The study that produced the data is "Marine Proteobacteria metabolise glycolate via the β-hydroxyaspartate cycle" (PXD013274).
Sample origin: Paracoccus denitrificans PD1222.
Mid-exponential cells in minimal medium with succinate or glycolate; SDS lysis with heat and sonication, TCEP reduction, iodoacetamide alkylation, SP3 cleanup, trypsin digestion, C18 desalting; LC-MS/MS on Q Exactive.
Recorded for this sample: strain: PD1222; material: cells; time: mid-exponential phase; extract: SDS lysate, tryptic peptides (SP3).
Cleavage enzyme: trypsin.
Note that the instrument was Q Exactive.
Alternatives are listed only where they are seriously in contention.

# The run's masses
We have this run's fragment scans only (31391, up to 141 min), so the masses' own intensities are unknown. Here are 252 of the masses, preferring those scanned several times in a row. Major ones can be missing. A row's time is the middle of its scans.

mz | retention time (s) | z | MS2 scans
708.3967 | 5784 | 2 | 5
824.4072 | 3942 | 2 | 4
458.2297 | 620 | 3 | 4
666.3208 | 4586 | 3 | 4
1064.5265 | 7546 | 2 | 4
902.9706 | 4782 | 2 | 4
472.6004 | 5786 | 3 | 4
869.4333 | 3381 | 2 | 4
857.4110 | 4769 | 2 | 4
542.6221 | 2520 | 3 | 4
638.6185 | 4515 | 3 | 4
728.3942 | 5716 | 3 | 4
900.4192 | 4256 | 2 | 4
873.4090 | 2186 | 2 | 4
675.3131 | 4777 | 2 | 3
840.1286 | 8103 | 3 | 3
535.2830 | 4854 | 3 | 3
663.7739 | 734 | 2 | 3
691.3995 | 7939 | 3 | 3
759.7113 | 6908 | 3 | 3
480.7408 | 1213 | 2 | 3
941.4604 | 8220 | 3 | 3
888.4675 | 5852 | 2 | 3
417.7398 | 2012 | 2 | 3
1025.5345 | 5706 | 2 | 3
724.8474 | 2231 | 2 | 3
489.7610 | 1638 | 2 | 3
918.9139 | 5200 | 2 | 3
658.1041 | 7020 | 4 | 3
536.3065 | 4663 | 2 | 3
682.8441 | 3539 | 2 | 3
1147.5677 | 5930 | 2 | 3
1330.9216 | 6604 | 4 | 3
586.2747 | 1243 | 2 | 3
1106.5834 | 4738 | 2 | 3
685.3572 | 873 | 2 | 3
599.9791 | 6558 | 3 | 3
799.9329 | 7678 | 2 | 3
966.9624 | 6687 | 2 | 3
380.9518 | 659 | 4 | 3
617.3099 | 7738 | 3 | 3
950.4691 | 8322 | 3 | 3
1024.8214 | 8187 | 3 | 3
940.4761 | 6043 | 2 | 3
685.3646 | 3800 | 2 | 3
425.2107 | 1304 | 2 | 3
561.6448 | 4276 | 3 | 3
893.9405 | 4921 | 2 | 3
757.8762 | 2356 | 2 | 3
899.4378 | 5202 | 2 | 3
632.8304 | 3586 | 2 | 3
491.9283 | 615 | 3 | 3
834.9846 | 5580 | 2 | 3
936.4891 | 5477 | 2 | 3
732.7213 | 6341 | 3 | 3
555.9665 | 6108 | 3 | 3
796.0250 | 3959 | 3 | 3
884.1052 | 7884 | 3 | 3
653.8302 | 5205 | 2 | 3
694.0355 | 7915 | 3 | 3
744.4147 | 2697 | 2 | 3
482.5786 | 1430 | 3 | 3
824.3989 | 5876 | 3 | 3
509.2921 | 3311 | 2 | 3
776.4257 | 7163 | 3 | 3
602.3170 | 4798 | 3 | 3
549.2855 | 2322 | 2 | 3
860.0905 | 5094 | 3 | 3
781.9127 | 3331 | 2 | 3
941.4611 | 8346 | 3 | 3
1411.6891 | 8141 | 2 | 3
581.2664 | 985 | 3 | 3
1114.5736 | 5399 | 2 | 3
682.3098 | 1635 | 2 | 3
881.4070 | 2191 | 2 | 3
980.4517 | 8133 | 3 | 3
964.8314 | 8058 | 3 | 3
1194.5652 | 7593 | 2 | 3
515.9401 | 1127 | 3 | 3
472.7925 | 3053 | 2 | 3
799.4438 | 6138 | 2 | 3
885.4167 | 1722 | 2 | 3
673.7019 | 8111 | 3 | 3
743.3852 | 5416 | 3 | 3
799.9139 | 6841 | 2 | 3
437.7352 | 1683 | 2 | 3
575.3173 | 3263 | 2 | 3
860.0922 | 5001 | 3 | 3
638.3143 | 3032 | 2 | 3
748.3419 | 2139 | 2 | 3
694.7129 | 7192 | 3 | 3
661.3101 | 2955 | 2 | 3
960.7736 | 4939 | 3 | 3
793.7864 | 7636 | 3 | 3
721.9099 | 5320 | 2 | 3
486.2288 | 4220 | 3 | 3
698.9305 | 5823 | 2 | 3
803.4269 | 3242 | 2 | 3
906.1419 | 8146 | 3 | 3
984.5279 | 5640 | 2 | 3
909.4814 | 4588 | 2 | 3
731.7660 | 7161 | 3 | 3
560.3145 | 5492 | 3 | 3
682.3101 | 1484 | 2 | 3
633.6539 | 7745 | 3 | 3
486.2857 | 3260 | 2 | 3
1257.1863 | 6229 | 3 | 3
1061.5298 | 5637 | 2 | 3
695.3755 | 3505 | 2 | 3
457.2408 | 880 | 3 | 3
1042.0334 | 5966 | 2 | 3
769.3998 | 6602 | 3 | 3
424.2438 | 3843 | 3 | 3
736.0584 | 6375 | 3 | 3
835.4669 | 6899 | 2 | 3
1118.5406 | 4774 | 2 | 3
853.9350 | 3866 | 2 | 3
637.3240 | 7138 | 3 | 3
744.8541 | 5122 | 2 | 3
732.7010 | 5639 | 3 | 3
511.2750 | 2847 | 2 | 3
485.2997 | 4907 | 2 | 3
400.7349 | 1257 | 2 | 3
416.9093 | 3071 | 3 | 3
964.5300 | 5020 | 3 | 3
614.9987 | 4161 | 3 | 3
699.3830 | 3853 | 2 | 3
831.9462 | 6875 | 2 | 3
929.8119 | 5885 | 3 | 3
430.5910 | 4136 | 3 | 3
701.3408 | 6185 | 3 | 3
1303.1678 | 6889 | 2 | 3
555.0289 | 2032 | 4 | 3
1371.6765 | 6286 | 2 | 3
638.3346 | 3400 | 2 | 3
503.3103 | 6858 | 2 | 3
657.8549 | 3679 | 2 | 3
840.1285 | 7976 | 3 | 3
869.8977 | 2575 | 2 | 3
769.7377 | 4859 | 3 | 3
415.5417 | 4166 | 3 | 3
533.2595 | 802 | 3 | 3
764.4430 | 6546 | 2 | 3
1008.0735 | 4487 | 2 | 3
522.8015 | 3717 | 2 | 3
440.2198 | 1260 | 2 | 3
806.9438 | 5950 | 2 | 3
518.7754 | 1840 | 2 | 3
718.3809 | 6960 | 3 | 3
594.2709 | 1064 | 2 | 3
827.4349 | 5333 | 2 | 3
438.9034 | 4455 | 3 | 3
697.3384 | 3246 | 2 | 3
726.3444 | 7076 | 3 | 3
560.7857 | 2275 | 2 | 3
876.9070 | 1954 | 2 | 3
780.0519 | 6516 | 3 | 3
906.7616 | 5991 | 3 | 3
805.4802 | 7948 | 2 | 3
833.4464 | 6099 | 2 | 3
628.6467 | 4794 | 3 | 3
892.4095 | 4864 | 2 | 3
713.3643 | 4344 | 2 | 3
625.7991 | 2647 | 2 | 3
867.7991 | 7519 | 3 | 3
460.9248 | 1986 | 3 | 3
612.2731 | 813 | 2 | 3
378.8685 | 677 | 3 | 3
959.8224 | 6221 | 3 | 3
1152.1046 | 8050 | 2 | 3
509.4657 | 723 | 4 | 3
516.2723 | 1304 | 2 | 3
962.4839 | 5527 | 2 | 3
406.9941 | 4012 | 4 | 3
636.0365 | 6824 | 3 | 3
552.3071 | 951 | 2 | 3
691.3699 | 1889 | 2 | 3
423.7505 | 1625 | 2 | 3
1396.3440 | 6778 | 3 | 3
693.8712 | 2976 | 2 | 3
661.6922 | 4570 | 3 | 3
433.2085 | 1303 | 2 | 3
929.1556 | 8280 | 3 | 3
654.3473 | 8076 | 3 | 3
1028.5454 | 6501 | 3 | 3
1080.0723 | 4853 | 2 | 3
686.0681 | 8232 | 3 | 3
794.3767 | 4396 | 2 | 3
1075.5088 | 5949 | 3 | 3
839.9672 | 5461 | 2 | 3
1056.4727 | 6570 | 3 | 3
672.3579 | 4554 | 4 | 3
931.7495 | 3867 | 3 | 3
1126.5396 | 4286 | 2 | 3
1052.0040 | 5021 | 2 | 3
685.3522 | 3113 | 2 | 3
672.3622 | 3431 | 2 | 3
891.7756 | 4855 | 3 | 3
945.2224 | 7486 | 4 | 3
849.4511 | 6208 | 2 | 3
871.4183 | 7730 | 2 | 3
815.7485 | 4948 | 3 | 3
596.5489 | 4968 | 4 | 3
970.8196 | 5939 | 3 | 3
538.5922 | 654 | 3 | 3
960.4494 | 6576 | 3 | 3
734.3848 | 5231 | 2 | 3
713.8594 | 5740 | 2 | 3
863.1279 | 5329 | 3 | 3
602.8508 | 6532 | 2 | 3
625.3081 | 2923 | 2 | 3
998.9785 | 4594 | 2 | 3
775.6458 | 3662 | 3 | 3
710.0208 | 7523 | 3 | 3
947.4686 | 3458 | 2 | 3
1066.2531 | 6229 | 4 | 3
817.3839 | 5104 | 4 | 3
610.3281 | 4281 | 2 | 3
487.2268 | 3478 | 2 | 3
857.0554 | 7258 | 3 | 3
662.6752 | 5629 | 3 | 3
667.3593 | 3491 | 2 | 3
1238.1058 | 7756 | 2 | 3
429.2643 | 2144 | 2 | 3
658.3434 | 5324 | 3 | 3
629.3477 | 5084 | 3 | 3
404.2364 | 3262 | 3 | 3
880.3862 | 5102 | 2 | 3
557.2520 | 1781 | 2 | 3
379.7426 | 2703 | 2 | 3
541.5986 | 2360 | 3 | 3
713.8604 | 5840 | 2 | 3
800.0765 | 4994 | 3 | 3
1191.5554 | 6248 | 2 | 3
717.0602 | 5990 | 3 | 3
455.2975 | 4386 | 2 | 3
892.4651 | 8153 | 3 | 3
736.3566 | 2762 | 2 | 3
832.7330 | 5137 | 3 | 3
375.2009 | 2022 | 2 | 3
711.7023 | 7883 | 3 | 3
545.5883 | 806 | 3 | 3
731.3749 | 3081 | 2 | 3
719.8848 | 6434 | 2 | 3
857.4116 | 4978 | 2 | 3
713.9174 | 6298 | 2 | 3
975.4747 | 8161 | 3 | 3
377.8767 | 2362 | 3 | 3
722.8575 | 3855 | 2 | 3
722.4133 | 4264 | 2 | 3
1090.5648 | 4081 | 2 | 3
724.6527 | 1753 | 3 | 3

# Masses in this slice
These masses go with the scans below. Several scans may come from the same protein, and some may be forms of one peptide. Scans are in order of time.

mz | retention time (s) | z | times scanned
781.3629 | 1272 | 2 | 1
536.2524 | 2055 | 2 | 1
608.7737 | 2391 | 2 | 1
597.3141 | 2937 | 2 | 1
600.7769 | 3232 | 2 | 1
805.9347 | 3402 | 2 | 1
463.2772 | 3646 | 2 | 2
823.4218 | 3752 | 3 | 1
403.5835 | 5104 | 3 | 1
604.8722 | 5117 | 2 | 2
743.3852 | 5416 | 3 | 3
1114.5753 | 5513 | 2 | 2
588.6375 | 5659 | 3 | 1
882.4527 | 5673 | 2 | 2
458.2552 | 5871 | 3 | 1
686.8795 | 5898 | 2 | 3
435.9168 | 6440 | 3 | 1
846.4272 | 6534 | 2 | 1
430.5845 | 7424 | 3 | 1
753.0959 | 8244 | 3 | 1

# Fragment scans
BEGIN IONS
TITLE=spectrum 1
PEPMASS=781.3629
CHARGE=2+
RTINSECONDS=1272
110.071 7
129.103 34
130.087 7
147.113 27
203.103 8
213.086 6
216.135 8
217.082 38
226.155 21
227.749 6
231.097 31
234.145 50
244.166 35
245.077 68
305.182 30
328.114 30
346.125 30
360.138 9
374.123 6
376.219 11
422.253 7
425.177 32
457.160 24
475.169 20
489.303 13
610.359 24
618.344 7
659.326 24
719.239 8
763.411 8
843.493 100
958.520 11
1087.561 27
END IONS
Potential peptides: {"DETEEDPKELAASK": "confident"}
Source protein: Succinate--CoA ligase [ADP-forming] subunit beta (sucC, A1AZH7)
Interpreted peaks: y1-H2O = 129.103, y1-NH3 = 130.087, y1 = 147.113, int ET-CO = 203.103, int DP = 213.086, y2-H2O = 216.135, a2 = 217.082, int PK = 226.155, int ET = 231.097, y2 = 234.145, b2 = 245.077, y3 = 305.182, b3-H2O = 328.114, b3 = 346.125, int ETE = 360.138, y4 = 376.219, y8++ = 422.253, b4-H2O = 457.160, b4 = 475.169, y5 = 489.303, int PKELAA = 610.359, y6 = 618.344, y12++ = 659.326, b6 = 719.239, y8 = 843.493, y9 = 958.520, y10 = 1087.561

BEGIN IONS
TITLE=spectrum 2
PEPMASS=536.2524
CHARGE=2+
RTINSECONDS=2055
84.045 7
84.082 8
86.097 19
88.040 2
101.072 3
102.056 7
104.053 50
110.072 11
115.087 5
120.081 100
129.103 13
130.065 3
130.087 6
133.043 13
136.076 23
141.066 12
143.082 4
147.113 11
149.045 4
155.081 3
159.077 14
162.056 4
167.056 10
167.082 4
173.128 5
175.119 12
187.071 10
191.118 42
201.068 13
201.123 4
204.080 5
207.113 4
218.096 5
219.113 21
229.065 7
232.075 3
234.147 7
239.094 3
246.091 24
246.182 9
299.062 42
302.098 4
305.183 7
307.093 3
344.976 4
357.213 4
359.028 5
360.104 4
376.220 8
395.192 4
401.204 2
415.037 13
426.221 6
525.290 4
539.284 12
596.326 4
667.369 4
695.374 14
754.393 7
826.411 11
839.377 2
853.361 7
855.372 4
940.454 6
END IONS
Potential peptides: {"MNMGVYAASK": "confident"}
Source protein: Short-chain dehydrogenase/reductase SDR (Pden_2384, A1B4N0)
Interpreted peaks: imm K-NH3 = 84.082, imm M = 104.053, y1-H2O = 129.103, y1-NH3 = 130.087, imm Y = 136.076, y1 = 147.113, a2 = 218.096, b2-NH3 = 229.065, y2 = 234.147, b2 = 246.091, y3 = 305.183, b3-NH3 = 360.104, y4 = 376.220, y5 = 539.284, y7 = 695.374, y8 = 826.411, y9 = 940.454

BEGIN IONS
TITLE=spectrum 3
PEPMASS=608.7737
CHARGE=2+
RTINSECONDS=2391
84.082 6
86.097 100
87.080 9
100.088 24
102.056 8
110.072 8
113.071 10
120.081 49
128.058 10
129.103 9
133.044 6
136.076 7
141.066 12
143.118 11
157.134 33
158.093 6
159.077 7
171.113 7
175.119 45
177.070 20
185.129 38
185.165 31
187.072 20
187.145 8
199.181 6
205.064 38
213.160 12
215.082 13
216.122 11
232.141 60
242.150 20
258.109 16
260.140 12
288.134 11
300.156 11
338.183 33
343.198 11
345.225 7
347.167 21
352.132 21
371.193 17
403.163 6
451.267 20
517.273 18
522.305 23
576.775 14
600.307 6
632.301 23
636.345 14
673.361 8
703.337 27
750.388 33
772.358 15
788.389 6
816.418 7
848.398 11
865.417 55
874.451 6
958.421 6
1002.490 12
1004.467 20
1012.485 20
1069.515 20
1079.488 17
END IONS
Potential peptides: {"M[Oxidation]GFDNNALYR": "confident"}
Source protein: Succinate--CoA ligase [ADP-forming] subunit beta (sucC, A1AZH7)
Interpreted peaks: imm L/I = 86.097, imm F = 120.081, imm Y = 136.076, b2-CH4SO = 141.066, int AL-CO = 157.134, y1-NH3 = 158.093, y1 = 175.119, a2 = 177.070, int AL = 185.129, b2 = 205.064, b3-CH4SO = 288.134, y2 = 338.183, b3 = 352.132, b4-CH4SO = 403.163, y3 = 451.267, y4 = 522.305, prec-CH4SO++ = 576.775, y5 = 636.345, y6 = 750.388, y7-NH3 = 848.398, y7 = 865.417, y8 = 1012.485, y9 = 1069.515

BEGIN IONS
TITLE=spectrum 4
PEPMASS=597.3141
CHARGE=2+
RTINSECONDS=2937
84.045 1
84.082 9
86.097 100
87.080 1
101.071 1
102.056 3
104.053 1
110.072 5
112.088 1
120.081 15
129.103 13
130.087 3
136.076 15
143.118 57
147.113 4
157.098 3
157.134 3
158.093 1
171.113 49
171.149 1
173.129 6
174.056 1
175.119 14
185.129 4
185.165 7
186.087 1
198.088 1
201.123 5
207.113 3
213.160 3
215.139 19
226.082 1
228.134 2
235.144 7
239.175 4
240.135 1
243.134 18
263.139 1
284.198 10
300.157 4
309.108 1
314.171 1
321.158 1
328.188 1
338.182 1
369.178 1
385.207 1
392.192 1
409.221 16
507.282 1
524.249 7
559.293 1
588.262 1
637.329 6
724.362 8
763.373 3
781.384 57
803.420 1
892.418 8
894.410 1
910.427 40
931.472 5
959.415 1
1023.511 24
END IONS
Potential peptides: {"AVIEGSLDAYR": "confident"}
Source protein: Short-chain dehydrogenase/reductase SDR (Pden_2384, A1B4N0)
Interpreted peaks: imm E-H2O = 84.045, imm L/I = 86.097, imm E = 102.056, imm R-NH3 = 112.088, imm Y = 136.076, a2 = 143.118, y1-NH3 = 158.093, b2 = 171.113, int SL-CO = 173.129, y1 = 175.119, int VI-CO = 185.165, int SL = 201.123, int VI = 213.160, int IE-CO = 215.139, int IE = 243.134, b3 = 284.198, int IEG = 300.157, y2-NH3 = 321.158, y2 = 338.182, y3-NH3 = 392.192, y3 = 409.221, y4 = 524.249, y5 = 637.329, y6 = 724.362, y7-H2O = 763.373, y7 = 781.384, y8-H2O = 892.418, y8 = 910.427, y9 = 1023.511

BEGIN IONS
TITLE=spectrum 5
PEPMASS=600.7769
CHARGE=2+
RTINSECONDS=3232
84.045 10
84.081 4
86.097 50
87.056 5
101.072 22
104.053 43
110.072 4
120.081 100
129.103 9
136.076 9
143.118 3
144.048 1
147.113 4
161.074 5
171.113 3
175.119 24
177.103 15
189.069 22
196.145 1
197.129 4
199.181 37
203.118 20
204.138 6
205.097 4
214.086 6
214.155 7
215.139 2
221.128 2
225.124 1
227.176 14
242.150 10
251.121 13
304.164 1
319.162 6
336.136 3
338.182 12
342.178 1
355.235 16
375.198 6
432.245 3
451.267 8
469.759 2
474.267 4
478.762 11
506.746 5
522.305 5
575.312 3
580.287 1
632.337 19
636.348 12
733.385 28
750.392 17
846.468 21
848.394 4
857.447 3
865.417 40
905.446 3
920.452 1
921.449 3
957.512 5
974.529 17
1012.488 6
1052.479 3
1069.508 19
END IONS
Compared with scan 3, this peptide measures about 15.99 Da lighter. Shared peaks include scan 3's y2, y3, y4, y5, y6, y7, y8 and y9. Moved by the same mass: scan 3's b2 to 189.069, b3 to 336.136.
Potential peptides: {"MGFDNNALYR": "confident"}
Source protein: Succinate--CoA ligase [ADP-forming] subunit beta (sucC, A1AZH7)
Interpreted peaks: imm L/I = 86.097, imm N = 87.056, imm M = 104.053, imm F = 120.081, imm Y = 136.076, a2 = 161.074, y1 = 175.119, int GF-CO = 177.103, b2 = 189.069, int GF = 205.097, b3 = 336.136, y2 = 338.182, y3 = 451.267, y8++ = 506.746, y4 = 522.305, y5 = 636.348, y6 = 750.392, y7-NH3 = 848.394, y7 = 865.417, y8 = 1012.488, y9-NH3 = 1052.479, y9 = 1069.508
Likely co-fragmented peptide: LIQLTGTVAER, charge 2, m/z 600.85; its peaks: b2 = 227.176, y2 = 304.164, b3 = 355.235, y3 = 375.198, y4 = 474.267, y5 = 575.312, y6 = 632.337, y7 = 733.385, y8 = 846.468, y9 = 974.529

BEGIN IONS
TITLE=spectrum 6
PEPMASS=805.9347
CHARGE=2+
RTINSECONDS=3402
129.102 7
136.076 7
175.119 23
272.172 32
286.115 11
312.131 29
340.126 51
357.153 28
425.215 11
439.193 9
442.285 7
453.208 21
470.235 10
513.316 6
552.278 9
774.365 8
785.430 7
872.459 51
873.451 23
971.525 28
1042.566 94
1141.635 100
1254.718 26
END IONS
Potential peptides: {"NGGGAIVAVSSNAAGIPR": "confident"}
Source protein: Short-chain dehydrogenase/reductase SDR (Pden_2384, A1B4N0)
Interpreted peaks: y1 = 175.119, y2 = 272.172, b4 = 286.115, b5-NH3 = 340.126, b5 = 357.153, b6-NH3 = 453.208, b6 = 470.235, y5 = 513.316, b7-NH3 = 552.278, y8 = 785.430, y9 = 872.459, y10 = 971.525, y11 = 1042.566, y12 = 1141.635, y13 = 1254.718

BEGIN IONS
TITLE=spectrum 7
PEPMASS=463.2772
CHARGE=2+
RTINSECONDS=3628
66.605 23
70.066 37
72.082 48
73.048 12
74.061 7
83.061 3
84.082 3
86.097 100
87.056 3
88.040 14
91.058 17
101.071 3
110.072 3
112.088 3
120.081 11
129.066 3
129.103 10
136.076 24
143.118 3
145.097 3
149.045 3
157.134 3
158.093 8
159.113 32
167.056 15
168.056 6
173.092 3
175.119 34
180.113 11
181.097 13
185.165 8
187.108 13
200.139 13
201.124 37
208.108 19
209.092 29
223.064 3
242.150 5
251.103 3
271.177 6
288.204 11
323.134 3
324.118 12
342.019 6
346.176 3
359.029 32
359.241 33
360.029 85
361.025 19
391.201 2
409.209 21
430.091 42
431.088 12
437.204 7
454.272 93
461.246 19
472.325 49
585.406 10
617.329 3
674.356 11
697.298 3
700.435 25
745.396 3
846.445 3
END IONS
Potential peptides: {"QPDILALR": "confident"}
Source protein: Succinate--CoA ligase [ADP-forming] subunit beta (sucC, A1AZH7)
Interpreted peaks: imm P = 70.066, imm L/I = 86.097, imm D = 88.040, a1 = 101.071, imm R-NH3 = 112.088, y1-NH3 = 158.093, y1 = 175.119, b2-H2O = 208.108, b2-NH3 = 209.092, y2-NH3 = 271.177, y2 = 288.204, b3-H2O = 323.134, b3-NH3 = 324.118, y3 = 359.241, b4-NH3 = 437.204, prec-H2O++ = 454.272, y4 = 472.325, y5 = 585.406, y6 = 700.435

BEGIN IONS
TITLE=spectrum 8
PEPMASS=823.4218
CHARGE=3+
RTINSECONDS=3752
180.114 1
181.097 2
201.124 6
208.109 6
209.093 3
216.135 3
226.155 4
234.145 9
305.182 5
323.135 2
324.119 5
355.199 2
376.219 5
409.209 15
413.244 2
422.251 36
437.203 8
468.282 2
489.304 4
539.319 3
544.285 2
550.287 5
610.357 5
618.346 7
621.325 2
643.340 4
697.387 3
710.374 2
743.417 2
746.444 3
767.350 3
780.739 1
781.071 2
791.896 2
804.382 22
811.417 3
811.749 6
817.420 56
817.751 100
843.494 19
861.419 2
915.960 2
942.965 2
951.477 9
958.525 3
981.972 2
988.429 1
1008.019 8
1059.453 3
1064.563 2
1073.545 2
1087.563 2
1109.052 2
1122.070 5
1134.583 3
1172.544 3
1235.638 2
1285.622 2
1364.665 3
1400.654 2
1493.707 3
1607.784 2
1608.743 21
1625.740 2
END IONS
Relative to scan 1, the neutral mass is about 906.53 Da heavier. The peaks in common include that scan's y3, y4, y5, y6, y8, y8++, y9 and y10.
Potential peptides: {"QPDILALRDETEEDPKELAASK": "confident"}
Source protein: Succinate--CoA ligase [ADP-forming] subunit beta (sucC, A1AZH7)
Interpreted peaks: b2-H2O = 208.109, b2-NH3 = 209.093, y2-H2O = 216.135, int PK = 226.155, y2 = 234.145, y3 = 305.182, b3-H2O = 323.135, b3-NH3 = 324.119, int PKE = 355.199, y4 = 376.219, y8-H2O++ = 413.244, y8++ = 422.251, b4-NH3 = 437.203, int PKEL = 468.282, y5 = 489.304, int PKELA = 539.319, y10++ = 544.285, b5-NH3 = 550.287, int PKELAA = 610.357, y6 = 618.346, b6-NH3 = 621.325, y7 = 746.444, y21+++ = 780.739, y21+++ iso1 = 781.071, b14-H2O++ = 804.382, prec-H2O+++ = 817.420, prec-NH3+++ = 817.751, y8 = 843.494, y16++ = 915.960, y17-NH3++ = 942.965, y17++ = 951.477, y9 = 958.525, b17-NH3++ = 981.972, y18++ = 1008.019, y19++ = 1064.563, b19-H2O++ = 1073.545, y10 = 1087.563, b20-H2O++ = 1109.052, y20++ = 1122.070, b10-NH3 = 1134.583, b11-NH3 = 1235.638, b12-NH3 = 1364.665, b13-NH3 = 1493.707, b14-NH3 = 1608.743

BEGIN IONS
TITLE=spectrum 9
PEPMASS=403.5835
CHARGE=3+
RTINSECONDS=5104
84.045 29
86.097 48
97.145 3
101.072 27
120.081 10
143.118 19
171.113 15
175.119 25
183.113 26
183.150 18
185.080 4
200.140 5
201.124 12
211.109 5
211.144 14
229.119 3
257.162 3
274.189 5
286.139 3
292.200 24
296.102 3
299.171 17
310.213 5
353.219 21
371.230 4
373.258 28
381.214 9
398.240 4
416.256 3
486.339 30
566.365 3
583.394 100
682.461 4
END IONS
Potential peptides: {"EVGLQVPLVVR": "confident"}
Source protein: Succinate--CoA ligase [ADP-forming] subunit beta (sucC, A1AZH7)
Interpreted peaks: imm E-H2O = 84.045, imm L/I = 86.097, imm Q = 101.072, int GL-CO = 143.118, int GL = 171.113, y1 = 175.119, int PL-CO = 183.150, a2 = 201.124, b2-H2O = 211.109, int PL = 211.144, b2 = 229.119, y2-NH3 = 257.162, y2 = 274.189, b3 = 286.139, y5++ = 292.200, int GLQ = 299.171, int VPL = 310.213, y3 = 373.258, b4-H2O = 381.214, int VGLQ = 398.240, y4 = 486.339, y5-NH3 = 566.365, y5 = 583.394, y6 = 682.461

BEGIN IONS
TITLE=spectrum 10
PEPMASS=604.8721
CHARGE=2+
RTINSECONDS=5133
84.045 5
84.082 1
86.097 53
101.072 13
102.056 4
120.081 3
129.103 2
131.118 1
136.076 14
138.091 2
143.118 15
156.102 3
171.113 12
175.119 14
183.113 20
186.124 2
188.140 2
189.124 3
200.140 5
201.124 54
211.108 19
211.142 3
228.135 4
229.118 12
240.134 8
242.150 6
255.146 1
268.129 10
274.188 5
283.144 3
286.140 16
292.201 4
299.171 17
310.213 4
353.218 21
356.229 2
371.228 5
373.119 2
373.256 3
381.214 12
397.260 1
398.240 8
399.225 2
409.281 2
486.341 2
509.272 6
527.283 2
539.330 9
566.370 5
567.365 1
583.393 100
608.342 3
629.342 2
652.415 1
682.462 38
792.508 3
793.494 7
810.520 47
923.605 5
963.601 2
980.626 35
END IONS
The same neutral mass as scan 9, in a different charge state and at about the same time. Recurring here: scan 9's b3, y1, y2, y3, y4, y5, y5++ and y6.
Potential peptides: {"EVGLQVPLVVR": "confident"}
Source protein: Succinate--CoA ligase [ADP-forming] subunit beta (sucC, A1AZH7)
Interpreted peaks: imm E-H2O = 84.045, imm L/I = 86.097, imm Q = 101.072, a1 = 102.056, int GL-CO = 143.118, int GL = 171.113, y1 = 175.119, int QV-CO = 200.140, a2 = 201.124, b2-H2O = 211.108, int QV = 228.135, b2 = 229.118, int LQ = 242.150, b3-H2O = 268.129, y2 = 274.188, b3 = 286.140, y5++ = 292.201, int GLQ = 299.171, int VPL = 310.213, y3-NH3 = 356.229, a4 = 371.228, y3 = 373.256, b4-H2O = 381.214, int VGLQ = 398.240, b4 = 399.225, int VPLV = 409.281, y4 = 486.341, b5-H2O = 509.272, b5 = 527.283, y5-NH3 = 566.370, y5 = 583.393, b6-H2O = 608.342, y6 = 682.462, y7-NH3 = 793.494, y7 = 810.520, y8 = 923.605, y9-NH3 = 963.601, y9 = 980.626

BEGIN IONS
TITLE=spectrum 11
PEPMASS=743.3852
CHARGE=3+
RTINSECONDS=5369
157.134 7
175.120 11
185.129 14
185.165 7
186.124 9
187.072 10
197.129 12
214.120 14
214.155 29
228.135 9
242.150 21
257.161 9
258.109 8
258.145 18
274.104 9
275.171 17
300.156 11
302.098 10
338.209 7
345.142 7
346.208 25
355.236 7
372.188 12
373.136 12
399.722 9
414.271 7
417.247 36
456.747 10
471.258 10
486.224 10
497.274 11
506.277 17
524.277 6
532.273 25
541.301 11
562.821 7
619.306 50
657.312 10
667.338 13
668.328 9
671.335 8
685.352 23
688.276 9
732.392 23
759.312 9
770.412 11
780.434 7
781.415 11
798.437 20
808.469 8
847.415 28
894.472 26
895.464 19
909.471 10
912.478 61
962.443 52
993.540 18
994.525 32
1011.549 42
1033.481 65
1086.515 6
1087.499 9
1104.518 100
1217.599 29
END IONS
Potential peptides: {"QIIGESGLNVIAADDLSDAAQK": "confident"}
Source protein: Succinate--CoA ligase [ADP-forming] subunit beta (sucC, A1AZH7)
Interpreted peaks: int IA-CO = 157.134, int IA = 185.129, int NV-CO = 186.124, int GE = 187.072, int NV = 214.120, a2 = 214.155, int LN = 228.135, b2 = 242.150, y2-H2O = 257.161, int AAD = 258.109, y2-NH3 = 258.145, int GES = 274.104, y2 = 275.171, int IGE = 300.156, int ADD = 302.098, b3-NH3 = 338.209, int SDAA = 345.142, y3 = 346.208, b3 = 355.236, int SGLN = 372.188, int AADD = 373.136, y4 = 417.247, b5-NH3 = 524.277, y5 = 532.273, b5 = 541.301, y6 = 619.306, b7-H2O = 667.338, b7-NH3 = 668.328, b7 = 685.352, y7 = 732.392, b8-NH3 = 781.415, b8 = 798.437, y8 = 847.415, b9-H2O = 894.472, b9 = 912.478, y9 = 962.443, b10-H2O = 993.540, b10-NH3 = 994.525, b10 = 1011.549, y10 = 1033.481, y11-H2O = 1086.515, y11-NH3 = 1087.499, y11 = 1104.518, y12 = 1217.599

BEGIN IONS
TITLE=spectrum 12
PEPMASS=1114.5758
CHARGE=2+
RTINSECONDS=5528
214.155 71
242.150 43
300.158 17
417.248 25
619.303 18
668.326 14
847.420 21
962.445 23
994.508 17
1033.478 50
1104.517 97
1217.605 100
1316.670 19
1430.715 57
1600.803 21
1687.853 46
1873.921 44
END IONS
Same neutral mass as scan 11, in a different charge state, but 3 min later. Recurring here: that scan's b2, y4, y6, y8, y9, y10, y11 and y12.
Potential peptides: {"QIIGESGLNVIAADDLSDAAQK": "confident"}
Source protein: Succinate--CoA ligase [ADP-forming] subunit beta (sucC, A1AZH7)
Interpreted peaks: a2 = 214.155, b2 = 242.150, int IGE = 300.158, y4 = 417.248, y6 = 619.303, b7-NH3 = 668.326, y8 = 847.420, y9 = 962.445, y10 = 1033.478, y11 = 1104.517, y12 = 1217.605, y13 = 1316.670, y14 = 1430.715, y17 = 1687.853, y19 = 1873.921

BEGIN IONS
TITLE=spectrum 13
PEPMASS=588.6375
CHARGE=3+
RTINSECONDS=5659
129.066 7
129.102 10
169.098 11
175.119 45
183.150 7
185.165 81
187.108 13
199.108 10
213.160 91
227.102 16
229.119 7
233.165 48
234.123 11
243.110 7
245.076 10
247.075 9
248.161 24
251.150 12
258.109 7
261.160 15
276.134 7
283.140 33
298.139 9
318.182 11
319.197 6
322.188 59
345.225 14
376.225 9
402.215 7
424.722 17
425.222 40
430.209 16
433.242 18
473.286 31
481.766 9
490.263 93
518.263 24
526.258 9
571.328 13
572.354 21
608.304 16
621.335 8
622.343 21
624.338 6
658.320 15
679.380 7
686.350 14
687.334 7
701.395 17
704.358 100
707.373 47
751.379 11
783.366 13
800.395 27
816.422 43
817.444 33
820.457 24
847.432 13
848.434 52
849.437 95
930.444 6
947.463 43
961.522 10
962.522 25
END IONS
Potential peptides: {"LFGAEPANFLDVGGGATK": "confident"}
Source protein: Succinate--CoA ligase [ADP-forming] subunit beta (sucC, A1AZH7)
Interpreted peaks: y1-H2O = 129.102, a2 = 233.165, int GGGA = 243.110, y2 = 248.161, int GAE = 258.109, b2 = 261.160, int FGA = 276.134, int PAN = 283.140, int AEP = 298.139, b3 = 318.182, y3 = 319.197, int PANF = 430.209, y5 = 433.242, y6 = 490.263, b5 = 518.263, int PANFLD = 658.320, b7 = 686.350, y8-NH3 = 687.334, y8 = 704.358, b8-NH3 = 783.366, b8 = 800.395, y9 = 817.444, b9-NH3 = 930.444, b9 = 947.463

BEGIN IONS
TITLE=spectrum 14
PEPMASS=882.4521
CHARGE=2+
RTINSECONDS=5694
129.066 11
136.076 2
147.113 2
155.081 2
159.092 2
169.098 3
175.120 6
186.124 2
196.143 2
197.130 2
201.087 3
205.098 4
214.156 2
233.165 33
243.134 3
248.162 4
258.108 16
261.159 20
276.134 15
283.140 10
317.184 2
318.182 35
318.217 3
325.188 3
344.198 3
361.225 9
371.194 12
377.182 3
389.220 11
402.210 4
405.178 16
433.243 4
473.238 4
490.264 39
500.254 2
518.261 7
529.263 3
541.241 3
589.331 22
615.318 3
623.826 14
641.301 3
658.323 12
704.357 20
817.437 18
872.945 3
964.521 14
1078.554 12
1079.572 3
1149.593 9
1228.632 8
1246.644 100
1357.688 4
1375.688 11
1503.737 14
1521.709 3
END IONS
The same neutral mass as scan 13, in a different charge state. The peaks in common include scan 13's b2, b3, b5, y2, y5, y6, y8 and y9.
Potential peptides: {"LFGAEPANFLDVGGGATK": "confident"}
Source protein: Succinate--CoA ligase [ADP-forming] subunit beta (sucC, A1AZH7)
Interpreted peaks: int GA = 129.066, y1 = 147.113, int PA = 169.098, int AE = 201.087, int FG = 205.098, a2 = 233.165, y2 = 248.162, int GAE = 258.108, b2 = 261.159, int FGA = 276.134, int PAN = 283.140, b3 = 318.182, a4 = 361.225, b4 = 389.220, int FGAE = 405.178, y5 = 433.243, y6-NH3 = 473.238, y6 = 490.264, b5-H2O = 500.254, b5 = 518.261, y7 = 589.331, b6 = 615.318, y13++ = 623.826, int PANFLD = 658.323, y8 = 704.357, y9 = 817.437, y10 = 964.521, y11 = 1078.554, y12 = 1149.593, y13-H2O = 1228.632, y13 = 1246.644, y14-H2O = 1357.688, y14 = 1375.688, y16 = 1503.737

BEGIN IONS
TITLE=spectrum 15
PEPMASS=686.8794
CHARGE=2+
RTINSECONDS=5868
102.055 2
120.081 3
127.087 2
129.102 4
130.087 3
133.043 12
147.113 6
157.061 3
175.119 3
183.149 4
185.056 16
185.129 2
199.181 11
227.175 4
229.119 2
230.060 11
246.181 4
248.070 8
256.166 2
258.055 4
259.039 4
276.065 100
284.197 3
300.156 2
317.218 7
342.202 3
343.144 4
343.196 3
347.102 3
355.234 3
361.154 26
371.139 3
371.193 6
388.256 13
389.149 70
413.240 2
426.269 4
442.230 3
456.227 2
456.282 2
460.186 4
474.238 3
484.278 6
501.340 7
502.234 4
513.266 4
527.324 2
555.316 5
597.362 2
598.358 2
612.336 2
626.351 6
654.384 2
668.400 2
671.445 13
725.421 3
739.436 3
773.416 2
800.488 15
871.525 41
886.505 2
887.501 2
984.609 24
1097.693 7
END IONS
Potential peptides: {"C[Carbamidomethyl]DIIAEGIIAAVK": "confident"}
Source protein: Succinate--CoA ligase [ADP-forming] subunit beta (sucC, A1AZH7)
Interpreted peaks: imm E = 102.055, y1-H2O = 129.102, y1-NH3 = 130.087, a1 = 133.043, y1 = 147.113, int IA = 185.129, int II-CO = 199.181, int II = 227.175, int DI = 229.119, y2 = 246.181, a2 = 248.070, int IAA = 256.166, b2-H2O = 258.055, b2 = 276.065, int GII = 284.197, int EGI = 300.156, y3 = 317.218, int DII = 342.202, int GIIA = 355.234, a3 = 361.154, b3-H2O = 371.139, int IAEG = 371.193, y4 = 388.256, b3 = 389.149, int DIIA = 413.240, a4 = 474.238, y5 = 501.340, b4 = 502.234, y7 = 671.445, y8 = 800.488, y9 = 871.525, y10 = 984.609, y11 = 1097.693

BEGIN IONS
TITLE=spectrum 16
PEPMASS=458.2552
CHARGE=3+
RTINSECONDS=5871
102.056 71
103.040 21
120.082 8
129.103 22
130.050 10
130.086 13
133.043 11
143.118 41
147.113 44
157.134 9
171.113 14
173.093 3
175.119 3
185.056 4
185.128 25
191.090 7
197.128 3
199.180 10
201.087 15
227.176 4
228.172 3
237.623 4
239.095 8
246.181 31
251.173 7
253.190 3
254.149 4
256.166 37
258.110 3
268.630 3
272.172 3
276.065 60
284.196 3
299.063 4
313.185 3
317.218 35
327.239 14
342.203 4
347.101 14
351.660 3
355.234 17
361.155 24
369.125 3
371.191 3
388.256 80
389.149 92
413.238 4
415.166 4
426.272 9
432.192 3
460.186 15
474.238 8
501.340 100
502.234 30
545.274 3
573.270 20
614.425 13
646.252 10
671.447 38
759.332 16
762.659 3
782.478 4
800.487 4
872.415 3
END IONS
The same neutral mass as scan 15, in a different charge state and at about the same time. Recurring here: scan 15's b4, y1, y2, y3, y4, y5, y7 and y8.
Potential peptides: {"C[Carbamidomethyl]DIIAEGIIAAVK": "confident"}
Source protein: Succinate--CoA ligase [ADP-forming] subunit beta (sucC, A1AZH7)
Interpreted peaks: imm E = 102.056, y1-H2O = 129.103, y1-NH3 = 130.086, a1 = 133.043, int GI-CO = 143.118, y1 = 147.113, int IA-CO = 157.134, int GI = 171.113, int AE-CO = 173.093, int IA = 185.128, int II-CO = 199.180, int AE = 201.087, int II = 227.176, y2-H2O = 228.172, y2 = 246.181, y5++ = 251.173, int IAA = 256.166, int AEG = 258.110, b2 = 276.065, int GII = 284.196, y3 = 317.218, int DII = 342.203, int GIIA = 355.234, a3 = 361.155, int IAEG = 371.191, y4 = 388.256, b3 = 389.149, int DIIA = 413.238, a4 = 474.238, y5 = 501.340, b4 = 502.234, a5 = 545.274, b5 = 573.270, y6 = 614.425, y7 = 671.447, b7 = 759.332, y8-H2O = 782.478, y8 = 800.487, b8 = 872.415

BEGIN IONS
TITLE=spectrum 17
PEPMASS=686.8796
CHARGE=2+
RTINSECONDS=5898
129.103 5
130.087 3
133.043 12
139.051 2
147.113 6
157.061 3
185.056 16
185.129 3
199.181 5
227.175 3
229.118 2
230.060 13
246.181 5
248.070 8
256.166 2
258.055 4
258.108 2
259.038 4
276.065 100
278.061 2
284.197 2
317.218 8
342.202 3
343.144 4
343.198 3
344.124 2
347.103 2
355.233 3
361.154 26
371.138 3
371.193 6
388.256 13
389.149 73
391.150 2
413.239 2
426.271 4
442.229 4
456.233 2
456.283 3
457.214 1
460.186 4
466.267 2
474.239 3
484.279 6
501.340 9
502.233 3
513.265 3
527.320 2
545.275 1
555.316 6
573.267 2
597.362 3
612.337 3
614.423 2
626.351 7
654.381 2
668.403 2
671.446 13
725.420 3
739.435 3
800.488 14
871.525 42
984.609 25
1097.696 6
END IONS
The same precursor as scan 15. Recurring here: that scan's y3, y4, y5, y7, y8, y9, y10 and y11.
Potential peptides: {"C[Carbamidomethyl]DIIAEGIIAAVK": "confident"}
Source protein: Succinate--CoA ligase [ADP-forming] subunit beta (sucC, A1AZH7)
Interpreted peaks: y1-H2O = 129.103, y1-NH3 = 130.087, a1 = 133.043, y1 = 147.113, int IA = 185.129, int II-CO = 199.181, int II = 227.175, int DI = 229.118, y2 = 246.181, a2 = 248.070, int IAA = 256.166, b2-H2O = 258.055, int AEG = 258.108, b2 = 276.065, int GII = 284.197, y3 = 317.218, int DII = 342.202, int GIIA = 355.233, a3 = 361.154, b3-H2O = 371.138, int IAEG = 371.193, y4 = 388.256, b3 = 389.149, int DIIA = 413.239, a4 = 474.239, y5 = 501.340, b4 = 502.233, a5 = 545.275, b5 = 573.267, y6 = 614.423, y7 = 671.446, y8 = 800.488, y9 = 871.525, y10 = 984.609, y11 = 1097.696

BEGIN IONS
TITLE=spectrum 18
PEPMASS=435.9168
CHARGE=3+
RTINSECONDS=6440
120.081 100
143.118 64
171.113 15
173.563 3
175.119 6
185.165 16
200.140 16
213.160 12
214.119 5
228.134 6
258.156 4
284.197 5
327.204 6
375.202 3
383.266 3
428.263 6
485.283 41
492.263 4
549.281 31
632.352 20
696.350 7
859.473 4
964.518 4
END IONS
Potential peptides: {"GILVNIFGGIM[Oxidation]R": "confident"}
Source protein: Succinate--CoA ligase [ADP-forming] subunit beta (sucC, A1AZH7)
Interpreted peaks: imm F = 120.081, a2 = 143.118, b2 = 171.113, y1 = 175.119, int LV-CO = 185.165, int NI-CO = 200.140, int LV = 213.160, int VN = 214.119, int NI = 228.134, y2-CH4SO = 258.156, b3 = 284.197, int LVN = 327.204, int NIF = 375.202, b4 = 383.266, y4-CH4SO = 428.263, y5-CH4SO = 485.283, y4 = 492.263, y5 = 549.281, y6-CH4SO = 632.352, y6 = 696.350, y8-CH4SO = 859.473

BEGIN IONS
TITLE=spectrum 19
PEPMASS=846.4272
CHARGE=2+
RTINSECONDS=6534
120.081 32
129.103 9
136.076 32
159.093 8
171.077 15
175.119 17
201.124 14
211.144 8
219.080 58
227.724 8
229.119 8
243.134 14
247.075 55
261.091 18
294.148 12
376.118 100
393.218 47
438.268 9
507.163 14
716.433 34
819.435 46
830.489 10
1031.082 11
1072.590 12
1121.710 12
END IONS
Potential peptides: {"DMEMLEINPLIVM[Oxidation]K": "confident"}
Source protein: Succinate--CoA ligase [ADP-forming] subunit beta (sucC, A1AZH7)
Interpreted peaks: y1-H2O = 129.103, int PL = 211.144, a2 = 219.080, int LE = 243.134, b2 = 247.075, int ME = 261.091, y2 = 294.148, b3 = 376.118, y3 = 393.218, int INPL = 438.268, b4 = 507.163, y6 = 716.433, y7 = 830.489, y9 = 1072.590

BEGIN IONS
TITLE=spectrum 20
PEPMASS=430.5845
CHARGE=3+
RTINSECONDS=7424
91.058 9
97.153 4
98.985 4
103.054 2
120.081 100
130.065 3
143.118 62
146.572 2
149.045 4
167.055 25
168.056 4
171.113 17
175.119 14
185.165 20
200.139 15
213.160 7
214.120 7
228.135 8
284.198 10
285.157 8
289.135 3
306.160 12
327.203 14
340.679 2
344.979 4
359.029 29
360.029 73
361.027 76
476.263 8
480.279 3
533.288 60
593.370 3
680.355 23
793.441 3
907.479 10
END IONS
Relative to scan 18, the neutral mass is about 16.00 Da lighter. Recurring here: that scan's b2, b3 and y1. Moved by the same mass: that scan's y4 to 476.263, y5 to 533.288, y6 to 680.355.
Potential peptides: {"GILVNIFGGIMR": "confident"}
Source protein: Succinate--CoA ligase [ADP-forming] subunit beta (sucC, A1AZH7)
Interpreted peaks: imm F = 120.081, a2 = 143.118, b2 = 171.113, y1 = 175.119, int LV-CO = 185.165, int NI-CO = 200.139, int LV = 213.160, int VN = 214.120, int NI = 228.135, b3 = 284.198, y2-NH3 = 289.135, y2 = 306.160, int LVN = 327.203, y6++ = 340.679, y4 = 476.263, b5-NH3 = 480.279, y5 = 533.288, b6-NH3 = 593.370, y6 = 680.355, y7 = 793.441, y8 = 907.479

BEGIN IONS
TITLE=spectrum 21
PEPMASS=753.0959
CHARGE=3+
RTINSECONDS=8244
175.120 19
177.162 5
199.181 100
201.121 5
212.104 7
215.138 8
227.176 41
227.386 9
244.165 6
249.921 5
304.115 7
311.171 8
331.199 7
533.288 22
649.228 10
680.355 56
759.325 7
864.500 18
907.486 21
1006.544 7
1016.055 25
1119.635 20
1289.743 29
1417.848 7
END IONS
Relative to scan 20, this peptide measures about 967.53 Da heavier. Recurring here: that scan's y1, y5, y6 and y8.
Potential peptides: {"IITSDPNVKGILVNIFGGIMR": "confident"}
Source protein: Succinate--CoA ligase [ADP-forming] subunit beta (sucC, A1AZH7)
Interpreted peaks: y1 = 175.120, a2 = 199.181, int PN = 212.104, int IT = 215.138, b2 = 227.176, int TSD = 304.115, int PNV = 311.171, y5 = 533.288, y6 = 680.355, y16++ = 864.500, y8 = 907.486, y9 = 1006.544, y19++ = 1016.055, y10 = 1119.635, y12 = 1289.743, y13 = 1417.848

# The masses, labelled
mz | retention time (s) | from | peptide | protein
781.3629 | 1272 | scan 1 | DETEEDPKELAASK | sucC
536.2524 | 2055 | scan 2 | MNMGVYAASK | Short-chain dehydrogenase/reductase SDR (A1B4N0)
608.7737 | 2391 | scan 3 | M[Oxidation]GFDNNALYR | sucC
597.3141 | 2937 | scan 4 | AVIEGSLDAYR | Short-chain dehydrogenase/reductase SDR (A1B4N0)
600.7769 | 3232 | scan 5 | MGFDNNALYR | sucC
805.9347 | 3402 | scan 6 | NGGGAIVAVSSNAAGIPR | Short-chain dehydrogenase/reductase SDR (A1B4N0)
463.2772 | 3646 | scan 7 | QPDILALR | sucC
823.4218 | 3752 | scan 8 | QPDILALRDETEEDPKELAASK | sucC
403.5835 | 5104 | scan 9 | EVGLQVPLVVR | sucC
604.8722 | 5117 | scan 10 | EVGLQVPLVVR | sucC
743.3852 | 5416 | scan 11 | QIIGESGLNVIAADDLSDAAQK | sucC
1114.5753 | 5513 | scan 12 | QIIGESGLNVIAADDLSDAAQK | sucC
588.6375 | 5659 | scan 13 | LFGAEPANFLDVGGGATK | sucC
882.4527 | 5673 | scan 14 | LFGAEPANFLDVGGGATK | sucC
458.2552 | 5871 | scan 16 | C[Carbamidomethyl]DIIAEGIIAAVK | sucC
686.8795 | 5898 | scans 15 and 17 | C[Carbamidomethyl]DIIAEGIIAAVK | sucC
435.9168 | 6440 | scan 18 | GILVNIFGGIM[Oxidation]R | sucC
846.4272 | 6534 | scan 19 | DMEMLEINPLIVM[Oxidation]K | sucC
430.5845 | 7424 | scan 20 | GILVNIFGGIMR | sucC
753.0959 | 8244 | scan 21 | IITSDPNVKGILVNIFGGIMR | sucC

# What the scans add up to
- Scans 1, 3, 5, 7, 8, 9, 10, 11, 12, 13, 14, 15, 16, 17, 18, 19, 20 and 21: 11 peptides of Succinate--CoA ligase [ADP-forming] subunit beta (sucC, A1AZH7). These scans cover residues 202-215, 226-257, 288-305, 314-358 and 369-390 of its 397 residues.
- Scans 2, 4 and 6: 3 peptides of Short-chain dehydrogenase/reductase SDR (Pden_2384, A1B4N0). These scans cover residues 127-154 and 202-212 of its 256 residues.